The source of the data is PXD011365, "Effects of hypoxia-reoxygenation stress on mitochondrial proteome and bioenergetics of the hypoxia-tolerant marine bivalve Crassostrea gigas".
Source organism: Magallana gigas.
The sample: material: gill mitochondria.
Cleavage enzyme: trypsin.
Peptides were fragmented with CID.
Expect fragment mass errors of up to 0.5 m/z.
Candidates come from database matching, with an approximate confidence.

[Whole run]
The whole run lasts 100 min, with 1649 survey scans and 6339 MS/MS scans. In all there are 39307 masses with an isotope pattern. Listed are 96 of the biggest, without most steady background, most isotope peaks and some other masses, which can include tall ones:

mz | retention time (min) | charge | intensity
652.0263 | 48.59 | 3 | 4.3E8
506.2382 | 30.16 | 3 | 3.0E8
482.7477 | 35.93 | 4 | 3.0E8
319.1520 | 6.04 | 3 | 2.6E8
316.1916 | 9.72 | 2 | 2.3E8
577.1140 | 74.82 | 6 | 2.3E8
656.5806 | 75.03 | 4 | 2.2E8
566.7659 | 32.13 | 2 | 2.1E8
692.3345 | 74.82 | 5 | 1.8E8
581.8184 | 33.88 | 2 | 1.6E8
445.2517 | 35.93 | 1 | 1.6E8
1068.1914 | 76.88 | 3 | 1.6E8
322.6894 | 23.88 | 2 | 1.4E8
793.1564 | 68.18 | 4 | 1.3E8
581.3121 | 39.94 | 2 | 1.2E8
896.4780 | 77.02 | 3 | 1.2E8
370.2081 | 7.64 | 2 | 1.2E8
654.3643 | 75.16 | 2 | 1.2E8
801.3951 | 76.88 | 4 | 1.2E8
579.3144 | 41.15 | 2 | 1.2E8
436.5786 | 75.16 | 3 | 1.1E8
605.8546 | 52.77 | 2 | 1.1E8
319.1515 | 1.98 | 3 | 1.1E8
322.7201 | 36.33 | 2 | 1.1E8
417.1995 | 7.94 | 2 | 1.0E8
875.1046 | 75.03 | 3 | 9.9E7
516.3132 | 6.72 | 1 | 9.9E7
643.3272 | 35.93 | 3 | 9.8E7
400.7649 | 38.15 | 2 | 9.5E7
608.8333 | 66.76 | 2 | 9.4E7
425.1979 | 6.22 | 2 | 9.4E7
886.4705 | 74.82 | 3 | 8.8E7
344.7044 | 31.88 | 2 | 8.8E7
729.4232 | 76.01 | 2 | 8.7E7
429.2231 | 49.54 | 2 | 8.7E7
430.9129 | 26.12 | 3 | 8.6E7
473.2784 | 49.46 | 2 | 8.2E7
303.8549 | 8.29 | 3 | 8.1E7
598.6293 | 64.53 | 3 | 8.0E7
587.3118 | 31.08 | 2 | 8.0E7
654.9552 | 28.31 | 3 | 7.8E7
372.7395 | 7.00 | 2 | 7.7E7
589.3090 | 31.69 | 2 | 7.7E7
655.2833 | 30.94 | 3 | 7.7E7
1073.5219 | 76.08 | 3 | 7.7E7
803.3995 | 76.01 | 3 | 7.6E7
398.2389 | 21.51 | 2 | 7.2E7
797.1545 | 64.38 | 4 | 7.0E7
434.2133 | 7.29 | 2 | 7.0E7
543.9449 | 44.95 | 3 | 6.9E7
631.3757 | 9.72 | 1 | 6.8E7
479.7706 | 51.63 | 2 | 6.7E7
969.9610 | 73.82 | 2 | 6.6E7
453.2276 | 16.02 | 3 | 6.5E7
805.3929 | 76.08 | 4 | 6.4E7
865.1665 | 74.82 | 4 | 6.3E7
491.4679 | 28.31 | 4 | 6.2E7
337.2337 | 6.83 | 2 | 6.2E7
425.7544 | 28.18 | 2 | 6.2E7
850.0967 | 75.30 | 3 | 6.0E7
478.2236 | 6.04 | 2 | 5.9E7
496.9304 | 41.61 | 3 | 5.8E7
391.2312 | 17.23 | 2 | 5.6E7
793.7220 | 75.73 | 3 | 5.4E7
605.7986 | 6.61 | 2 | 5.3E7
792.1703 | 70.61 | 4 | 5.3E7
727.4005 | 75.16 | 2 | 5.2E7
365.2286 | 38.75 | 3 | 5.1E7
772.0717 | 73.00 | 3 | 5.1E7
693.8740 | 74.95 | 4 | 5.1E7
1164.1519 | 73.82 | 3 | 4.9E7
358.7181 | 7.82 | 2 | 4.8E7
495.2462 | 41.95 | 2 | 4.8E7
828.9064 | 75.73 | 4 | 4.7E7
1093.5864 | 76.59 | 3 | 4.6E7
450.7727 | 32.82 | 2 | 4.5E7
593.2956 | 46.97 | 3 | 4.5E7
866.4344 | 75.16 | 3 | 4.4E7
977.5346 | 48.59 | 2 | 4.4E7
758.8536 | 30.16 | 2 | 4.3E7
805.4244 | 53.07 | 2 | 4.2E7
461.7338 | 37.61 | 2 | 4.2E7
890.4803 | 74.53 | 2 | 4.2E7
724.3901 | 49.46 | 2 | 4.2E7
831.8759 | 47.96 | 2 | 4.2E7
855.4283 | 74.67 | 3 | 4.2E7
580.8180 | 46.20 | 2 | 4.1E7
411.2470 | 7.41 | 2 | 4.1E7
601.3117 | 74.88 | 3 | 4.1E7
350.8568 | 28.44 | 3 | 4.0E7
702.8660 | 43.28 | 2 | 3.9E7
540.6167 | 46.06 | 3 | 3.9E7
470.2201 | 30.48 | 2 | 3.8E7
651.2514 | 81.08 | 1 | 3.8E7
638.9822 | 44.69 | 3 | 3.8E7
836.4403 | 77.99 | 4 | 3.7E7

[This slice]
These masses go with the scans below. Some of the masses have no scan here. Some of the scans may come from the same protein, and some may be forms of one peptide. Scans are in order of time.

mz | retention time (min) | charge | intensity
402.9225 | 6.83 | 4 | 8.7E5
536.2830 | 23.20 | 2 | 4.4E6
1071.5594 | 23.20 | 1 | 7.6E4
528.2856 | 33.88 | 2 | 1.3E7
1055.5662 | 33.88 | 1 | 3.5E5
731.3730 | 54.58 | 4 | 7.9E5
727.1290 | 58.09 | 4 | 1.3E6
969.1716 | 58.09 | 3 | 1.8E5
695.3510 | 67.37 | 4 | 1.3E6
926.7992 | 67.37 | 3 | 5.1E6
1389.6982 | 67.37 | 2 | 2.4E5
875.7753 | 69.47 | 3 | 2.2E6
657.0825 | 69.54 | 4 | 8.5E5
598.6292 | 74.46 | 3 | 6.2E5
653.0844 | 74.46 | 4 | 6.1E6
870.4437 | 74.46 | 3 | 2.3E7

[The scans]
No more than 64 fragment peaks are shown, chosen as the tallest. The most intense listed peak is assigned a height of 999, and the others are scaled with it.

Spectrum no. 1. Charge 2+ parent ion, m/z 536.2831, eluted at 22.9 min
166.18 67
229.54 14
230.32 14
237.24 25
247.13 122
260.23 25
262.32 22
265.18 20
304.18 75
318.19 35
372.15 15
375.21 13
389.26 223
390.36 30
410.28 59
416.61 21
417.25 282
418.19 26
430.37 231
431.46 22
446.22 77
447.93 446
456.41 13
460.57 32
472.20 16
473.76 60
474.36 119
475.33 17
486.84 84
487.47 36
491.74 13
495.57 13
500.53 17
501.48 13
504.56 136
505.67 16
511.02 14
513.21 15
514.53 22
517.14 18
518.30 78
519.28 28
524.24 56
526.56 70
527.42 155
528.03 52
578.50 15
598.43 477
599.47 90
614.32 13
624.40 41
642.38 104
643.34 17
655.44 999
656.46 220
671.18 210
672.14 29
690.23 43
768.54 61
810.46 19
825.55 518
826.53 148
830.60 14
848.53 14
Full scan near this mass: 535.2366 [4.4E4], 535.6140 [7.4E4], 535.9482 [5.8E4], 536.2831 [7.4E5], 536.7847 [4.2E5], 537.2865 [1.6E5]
First choice: VM(+15.99)GIGPAPASR
Estimated probability: 99%
From: 3-ketoacyl-CoA thiolase, mitochondrial (A0A8W8N8B2, Magallana gigas)
Peak assignments:
m/z 655.44: y7
m/z 825.55: y9
m/z 598.43: y6
m/z 417.25: b4
m/z 430.37: y4
m/z 389.26: a4
m/z 656.46: y7 M+1
m/z 527.42: prec-H2O^2
m/z 826.53: y9 M+1
m/z 247.13: b2
m/z 474.36: b5
m/z 642.38: b7
m/z 599.47: y6 M+1
m/z 486.84: y10^2
m/z 304.18: b3
m/z 768.54: y8
m/z 624.40: b7-H2O
m/z 418.19: b4 M+1
m/z 262.32: y2
m/z 431.46: y4 M+1
m/z 643.34: b7 M+1
m/z 475.33: b5 M+1

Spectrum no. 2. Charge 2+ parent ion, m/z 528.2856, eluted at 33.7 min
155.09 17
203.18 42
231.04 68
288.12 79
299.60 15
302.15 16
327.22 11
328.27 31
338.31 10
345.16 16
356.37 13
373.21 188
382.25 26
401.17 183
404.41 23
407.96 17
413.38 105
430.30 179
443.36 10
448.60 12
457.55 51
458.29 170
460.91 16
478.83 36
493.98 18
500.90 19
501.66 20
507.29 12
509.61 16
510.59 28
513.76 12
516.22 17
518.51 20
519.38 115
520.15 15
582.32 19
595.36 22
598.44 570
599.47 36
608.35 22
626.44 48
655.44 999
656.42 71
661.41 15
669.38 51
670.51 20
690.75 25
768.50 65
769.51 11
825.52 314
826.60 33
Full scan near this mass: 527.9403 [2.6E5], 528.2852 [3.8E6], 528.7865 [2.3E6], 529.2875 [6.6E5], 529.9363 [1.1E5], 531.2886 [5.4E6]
Compared with scan 1, the neutral mass is about 15.99 Da lighter. Recurring here: scan 1's y4, y6, y7, y8 and y9. Shifted by that mass: that scan's b2 to 231.04, b3 to 288.12, b4 to 401.17, b5 to 458.29, b7 to 626.44.
First choice: VMGIGPAPASR
Estimated probability: 99%
From: 3-ketoacyl-CoA thiolase, mitochondrial (A0A8W8N8B2, Magallana gigas)
Peak assignments:
m/z 655.44: y7
m/z 598.44: y6
m/z 825.52: y9
m/z 373.21: a4
m/z 401.17: b4
m/z 430.30: y4
m/z 458.29: b5
m/z 519.38: prec-H2O^2
m/z 413.38: y9^2
m/z 288.12: b3
m/z 656.42: y7 M+1
m/z 231.04: b2
m/z 768.50: y8
m/z 626.44: b7
m/z 203.18: a2
m/z 599.47: y6 M+1
m/z 478.83: y10^2
m/z 826.60: y9 M+1
m/z 328.27: y7^2
m/z 608.35: b7-H2O
m/z 769.51: y8 M+1

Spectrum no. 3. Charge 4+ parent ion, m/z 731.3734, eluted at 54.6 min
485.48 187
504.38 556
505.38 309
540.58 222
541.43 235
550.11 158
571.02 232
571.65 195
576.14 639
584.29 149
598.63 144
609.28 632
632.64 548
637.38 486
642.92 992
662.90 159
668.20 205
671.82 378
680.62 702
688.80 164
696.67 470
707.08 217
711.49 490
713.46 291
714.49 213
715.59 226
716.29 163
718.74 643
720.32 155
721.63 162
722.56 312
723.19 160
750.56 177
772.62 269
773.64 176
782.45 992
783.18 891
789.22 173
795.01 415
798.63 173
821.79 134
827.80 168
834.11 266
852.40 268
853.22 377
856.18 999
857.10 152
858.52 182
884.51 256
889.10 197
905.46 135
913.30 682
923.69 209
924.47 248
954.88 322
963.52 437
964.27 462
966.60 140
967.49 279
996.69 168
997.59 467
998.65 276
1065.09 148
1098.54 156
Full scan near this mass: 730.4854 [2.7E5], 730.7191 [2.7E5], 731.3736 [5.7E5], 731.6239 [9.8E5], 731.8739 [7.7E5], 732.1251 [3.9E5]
First choice: KELGLNNDITNM(+15.99)N(+0.98)GGAIALGHPLAASGTR
Estimated probability: 60%
From: 3-ketoacyl-CoA thiolase, mitochondrial (A0A8W8N8B2, Magallana gigas), if the peptide is right
Peak assignments:
m/z 856.18: y18^2
m/z 642.92: y20^3
m/z 782.45: y17^2
m/z 680.62: y21^3 or b12^2
m/z 913.30: y19^2
m/z 609.28: y19^3
m/z 696.67: y15^2
m/z 997.59: b9
m/z 963.52: y20^2
m/z 795.01: b15^2 or y24^3
m/z 998.65: b9 M+1
m/z 772.62: y8
m/z 884.51: b8
m/z 541.43: b5
m/z 668.20: y14^2
m/z 1098.54: b10
m/z 966.60: y10

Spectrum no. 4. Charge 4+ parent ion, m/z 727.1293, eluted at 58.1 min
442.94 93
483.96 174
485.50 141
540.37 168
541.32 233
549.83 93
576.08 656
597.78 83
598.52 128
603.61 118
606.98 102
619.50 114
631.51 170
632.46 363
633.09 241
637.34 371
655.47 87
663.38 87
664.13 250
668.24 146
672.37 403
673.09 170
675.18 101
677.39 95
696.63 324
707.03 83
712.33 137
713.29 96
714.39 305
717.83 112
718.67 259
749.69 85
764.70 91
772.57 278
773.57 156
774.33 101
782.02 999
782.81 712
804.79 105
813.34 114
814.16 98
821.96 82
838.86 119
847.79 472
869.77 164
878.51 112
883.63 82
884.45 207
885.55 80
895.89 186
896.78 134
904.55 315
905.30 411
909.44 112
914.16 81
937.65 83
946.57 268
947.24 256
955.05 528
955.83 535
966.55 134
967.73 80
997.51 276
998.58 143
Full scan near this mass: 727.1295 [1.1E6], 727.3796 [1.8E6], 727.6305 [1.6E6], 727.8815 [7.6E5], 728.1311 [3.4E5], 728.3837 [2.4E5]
First choice: KELGLNNDITNMNGGAIALGHPLAASGTR
Estimated probability: 99%
From: 3-ketoacyl-CoA thiolase, mitochondrial (A0A8W8N8B2, Magallana gigas)
Peak assignments:
m/z 782.02: y17^2
m/z 576.08: y12^2
m/z 955.05: y20^2
m/z 847.79: y18^2
m/z 672.37: b12^2
m/z 637.34: y20^3 or b6-H2O
m/z 632.46: y13^2
m/z 696.63: y15^2
m/z 904.55: y19^2
m/z 772.57: y8
m/z 997.51: b9
m/z 541.32: b5
m/z 884.45: b8
m/z 773.57: y8 M+1
m/z 998.58: b9 M+1
m/z 966.55: y10
m/z 878.51: b17^2
m/z 909.44: y9
m/z 606.98: b11^2
m/z 442.94: b8^2
m/z 549.83: b10^2
m/z 655.47: b6
m/z 821.96: b16^2
m/z 914.16: b18^2
m/z 967.73: y10 M+1
m/z 885.55: b8 M+1

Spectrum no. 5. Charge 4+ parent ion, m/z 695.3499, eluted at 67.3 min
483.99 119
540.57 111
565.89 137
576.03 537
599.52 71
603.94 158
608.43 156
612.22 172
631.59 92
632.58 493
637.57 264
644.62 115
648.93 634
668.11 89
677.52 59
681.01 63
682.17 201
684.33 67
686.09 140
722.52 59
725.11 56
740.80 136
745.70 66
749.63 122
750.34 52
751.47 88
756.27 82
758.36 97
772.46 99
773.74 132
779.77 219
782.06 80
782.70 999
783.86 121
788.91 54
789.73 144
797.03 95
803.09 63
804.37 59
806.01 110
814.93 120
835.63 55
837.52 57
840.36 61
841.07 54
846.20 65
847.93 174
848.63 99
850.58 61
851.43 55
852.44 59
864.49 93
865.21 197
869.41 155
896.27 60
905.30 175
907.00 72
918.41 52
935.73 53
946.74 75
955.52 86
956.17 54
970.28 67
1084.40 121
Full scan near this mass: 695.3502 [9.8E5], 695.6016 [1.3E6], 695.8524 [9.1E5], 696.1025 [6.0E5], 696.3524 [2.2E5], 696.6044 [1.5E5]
Compared with scan 4, this peptide measures about 127.12 Da lighter. The peaks in common include that scan's y8, y12^2, y13^2, y18^2 and y20^2. Moved by the same mass, divided by the ion's charge: that scan's b16^2 to 758.36 (b15^2 here), b17^2 to 814.93 (b16^2 here), b18^2 to 850.58 (b17^2 here).
First choice: ELGLNNDITNMN(+0.98)GGAIALGHPLAASGTR
Estimated probability: 90%
From: 3-ketoacyl-CoA thiolase, mitochondrial (A0A8W8N8B2, Magallana gigas)
Peak assignments:
m/z 782.70: y17^2
m/z 576.03: y12^2
m/z 632.58: y13^2
m/z 637.57: y20^3
m/z 905.30: y19^2
m/z 847.93: y18^2
m/z 603.94: y19^3
m/z 869.41: b8
m/z 789.73: y24^3
m/z 565.89: y18^3
m/z 1084.40: b10
m/z 814.93: b16^2
m/z 483.99: y10^2 or y16^3
m/z 540.57: y11^2
m/z 806.01: b16-H2O^2
m/z 772.46: y8
m/z 758.36: b15^2
m/z 668.11: y14^2
m/z 955.52: y20^2
m/z 756.27: b7
m/z 907.00: b18^2
m/z 850.58: b17^2
m/z 852.44: b8-NH3
m/z 725.11: y16^2

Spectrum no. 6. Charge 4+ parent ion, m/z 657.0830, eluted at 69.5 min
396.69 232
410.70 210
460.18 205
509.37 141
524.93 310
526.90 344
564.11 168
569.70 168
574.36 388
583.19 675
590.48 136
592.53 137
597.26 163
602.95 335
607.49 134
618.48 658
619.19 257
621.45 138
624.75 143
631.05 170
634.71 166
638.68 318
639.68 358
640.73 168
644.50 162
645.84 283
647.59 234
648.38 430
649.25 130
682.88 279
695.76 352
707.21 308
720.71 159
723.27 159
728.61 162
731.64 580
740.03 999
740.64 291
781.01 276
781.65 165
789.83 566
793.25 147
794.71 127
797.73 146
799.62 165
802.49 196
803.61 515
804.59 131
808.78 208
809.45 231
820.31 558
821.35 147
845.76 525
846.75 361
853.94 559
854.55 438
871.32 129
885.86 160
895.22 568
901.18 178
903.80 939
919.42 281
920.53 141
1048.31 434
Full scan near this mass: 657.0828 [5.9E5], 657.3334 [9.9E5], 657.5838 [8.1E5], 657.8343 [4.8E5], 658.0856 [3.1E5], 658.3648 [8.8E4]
First choice: SIEDM(+15.99)DIVEVNEAFAPQYLAVKK
Estimated probability: 99%
From: 3-ketoacyl-CoA thiolase, mitochondrial (A0A8W8N8B2, Magallana gigas)
Peak assignments:
m/z 740.03: y13^2
m/z 903.80: y16^2
m/z 618.48: y11^2
m/z 731.64: b13^2
m/z 789.83: y14^2
m/z 853.94: y15^2
m/z 820.31: b7
m/z 1048.31: b9
m/z 695.76: b12^2
m/z 526.90: y14^3
m/z 602.95: y16^3
m/z 707.21: b6
m/z 919.42: b8
m/z 682.88: y12^2
m/z 821.35: b7 M+1
m/z 920.53: b8 M+1

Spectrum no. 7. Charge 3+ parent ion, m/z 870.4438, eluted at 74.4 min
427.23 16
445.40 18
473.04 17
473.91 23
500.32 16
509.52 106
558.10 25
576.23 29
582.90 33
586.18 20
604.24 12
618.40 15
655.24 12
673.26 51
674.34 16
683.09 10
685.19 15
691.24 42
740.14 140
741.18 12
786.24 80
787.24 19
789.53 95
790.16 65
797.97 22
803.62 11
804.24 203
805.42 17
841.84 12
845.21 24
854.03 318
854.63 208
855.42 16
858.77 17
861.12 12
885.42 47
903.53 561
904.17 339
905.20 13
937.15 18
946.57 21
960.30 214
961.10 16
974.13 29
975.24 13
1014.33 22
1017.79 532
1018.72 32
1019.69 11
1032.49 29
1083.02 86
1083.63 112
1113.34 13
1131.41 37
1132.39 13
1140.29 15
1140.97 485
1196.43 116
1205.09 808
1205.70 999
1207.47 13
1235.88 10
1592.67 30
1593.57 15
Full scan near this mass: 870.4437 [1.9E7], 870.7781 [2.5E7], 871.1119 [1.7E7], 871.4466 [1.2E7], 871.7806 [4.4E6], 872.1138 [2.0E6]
Against scan 6, this peptide measures about 15.99 Da lighter. Shared peaks include that scan's y13^2, y14^2 and y15^2. Moved by the same mass: scan 6's b6 to 691.24, b7 to 804.24, b9 to 1032.49.
First choice: SIEDMDIVEVNEAFAPQYLAVKK
Estimated probability: 99%
From: 3-ketoacyl-CoA thiolase, mitochondrial (A0A8W8N8B2, Magallana gigas)
Peak assignments:
m/z 1205.09: y21^2
m/z 903.53: y16^2 or b8
m/z 1017.79: y18^2 or y9
m/z 1140.97: y20^2
m/z 854.03: y15^2
m/z 960.30: y17^2
m/z 804.24: b7
m/z 740.14: y13^2
m/z 1196.43: y21-H2O^2 or y21-NH3^2
m/z 509.52: y9^2
m/z 789.53: y14^2
m/z 1083.02: y19^2 or b19^2
m/z 786.24: b7-H2O
m/z 673.26: b6-H2O
m/z 885.42: b8-H2O
m/z 691.24: b6
m/z 1131.41: b10
m/z 582.90: y10^2
m/z 1592.67: b14
m/z 576.23: b5
m/z 1032.49: b9
m/z 473.91: y8^2
m/z 1014.33: b9-H2O
m/z 946.57: y8
m/z 787.24: b7-H2O M+1
m/z 805.42: b7 M+1
m/z 674.34: b6-H2O M+1
m/z 1593.57: b14 M+1
m/z 1132.39: b10 M+1

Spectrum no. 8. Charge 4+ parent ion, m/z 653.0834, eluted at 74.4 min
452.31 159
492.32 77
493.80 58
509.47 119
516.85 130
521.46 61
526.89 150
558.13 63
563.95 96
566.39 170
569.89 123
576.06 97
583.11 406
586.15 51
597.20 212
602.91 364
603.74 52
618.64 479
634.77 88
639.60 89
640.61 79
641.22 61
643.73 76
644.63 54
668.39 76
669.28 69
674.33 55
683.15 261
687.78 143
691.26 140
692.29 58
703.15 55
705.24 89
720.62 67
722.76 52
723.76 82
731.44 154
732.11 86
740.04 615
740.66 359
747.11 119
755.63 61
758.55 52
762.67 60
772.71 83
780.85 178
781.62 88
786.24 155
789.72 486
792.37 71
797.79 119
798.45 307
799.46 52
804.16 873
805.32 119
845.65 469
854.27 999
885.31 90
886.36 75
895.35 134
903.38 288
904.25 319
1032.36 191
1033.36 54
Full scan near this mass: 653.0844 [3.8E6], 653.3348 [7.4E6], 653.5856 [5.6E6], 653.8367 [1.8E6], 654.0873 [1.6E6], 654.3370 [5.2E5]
The same neutral mass as scan 7, at another charge and at about the same time. The peaks in common include scan 7's b6, b7, b9, y9^2, y10^2, y13^2, y14^2 and y15^2.
First choice: SIEDMDIVEVNEAFAPQYLAVKK
Estimated probability: 99%
From: 3-ketoacyl-CoA thiolase, mitochondrial (A0A8W8N8B2, Magallana gigas)
Peak assignments:
m/z 854.27: y15^2
m/z 804.16: b7
m/z 740.04: y13^2
m/z 789.72: y14^2
m/z 618.64: y11^2
m/z 583.11: y10^2
m/z 602.91: y16^3
m/z 903.38: b8 or y16^2
m/z 683.15: y12^2
m/z 1032.36: b9
m/z 786.24: b7-H2O
m/z 526.89: y14^3
m/z 687.78: b12^2
m/z 691.26: b6
m/z 569.89: y15^3
m/z 805.32: b7 M+1
m/z 509.47: y9^2
m/z 576.06: b5
m/z 885.31: b8-H2O
m/z 723.76: b13^2
m/z 692.29: b6 M+1
m/z 1033.36: b9 M+1

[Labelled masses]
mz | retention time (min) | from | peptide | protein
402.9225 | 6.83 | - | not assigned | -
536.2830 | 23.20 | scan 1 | VM(+15.99)GIGPAPASR | 3-ketoacyl-CoA thiolase, mitochondrial (A0A8W8N8B2)
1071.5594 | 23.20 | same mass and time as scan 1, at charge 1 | VM(+15.99)GIGPAPASR | 3-ketoacyl-CoA thiolase, mitochondrial (A0A8W8N8B2)
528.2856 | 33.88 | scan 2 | VMGIGPAPASR | 3-ketoacyl-CoA thiolase, mitochondrial (A0A8W8N8B2)
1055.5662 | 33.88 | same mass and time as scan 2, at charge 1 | VMGIGPAPASR | 3-ketoacyl-CoA thiolase, mitochondrial (A0A8W8N8B2)
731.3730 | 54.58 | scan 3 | KELGLNNDITNM(+15.99)N(+0.98)GGAIALGHPLAASGTR (uncertain) | 3-ketoacyl-CoA thiolase, mitochondrial (A0A8W8N8B2), if the peptide is right
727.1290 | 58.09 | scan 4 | KELGLNNDITNMNGGAIALGHPLAASGTR | 3-ketoacyl-CoA thiolase, mitochondrial (A0A8W8N8B2)
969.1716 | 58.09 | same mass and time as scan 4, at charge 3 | KELGLNNDITNMNGGAIALGHPLAASGTR | 3-ketoacyl-CoA thiolase, mitochondrial (A0A8W8N8B2)
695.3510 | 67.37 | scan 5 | ELGLNNDITNMN(+0.98)GGAIALGHPLAASGTR | 3-ketoacyl-CoA thiolase, mitochondrial (A0A8W8N8B2)
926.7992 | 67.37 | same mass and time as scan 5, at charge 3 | ELGLNNDITNMN(+0.98)GGAIALGHPLAASGTR | 3-ketoacyl-CoA thiolase, mitochondrial (A0A8W8N8B2)
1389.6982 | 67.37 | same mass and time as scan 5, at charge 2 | ELGLNNDITNMN(+0.98)GGAIALGHPLAASGTR | 3-ketoacyl-CoA thiolase, mitochondrial (A0A8W8N8B2)
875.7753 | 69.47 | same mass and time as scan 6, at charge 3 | SIEDM(+15.99)DIVEVNEAFAPQYLAVKK | 3-ketoacyl-CoA thiolase, mitochondrial (A0A8W8N8B2)
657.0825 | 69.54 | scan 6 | SIEDM(+15.99)DIVEVNEAFAPQYLAVKK | 3-ketoacyl-CoA thiolase, mitochondrial (A0A8W8N8B2)
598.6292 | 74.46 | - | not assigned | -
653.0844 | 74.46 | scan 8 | SIEDMDIVEVNEAFAPQYLAVKK | 3-ketoacyl-CoA thiolase, mitochondrial (A0A8W8N8B2)
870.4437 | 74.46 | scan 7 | SIEDMDIVEVNEAFAPQYLAVKK | 3-ketoacyl-CoA thiolase, mitochondrial (A0A8W8N8B2)

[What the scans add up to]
- Scans 1, 2, 4, 5, 6, 7 and 8: 4 peptides of 3-ketoacyl-CoA thiolase, mitochondrial (A0A8W8N8B2, Magallana gigas). These scans cover residues 295-305 and 314-364 of its 400 residues. Scan 3 may belong here too.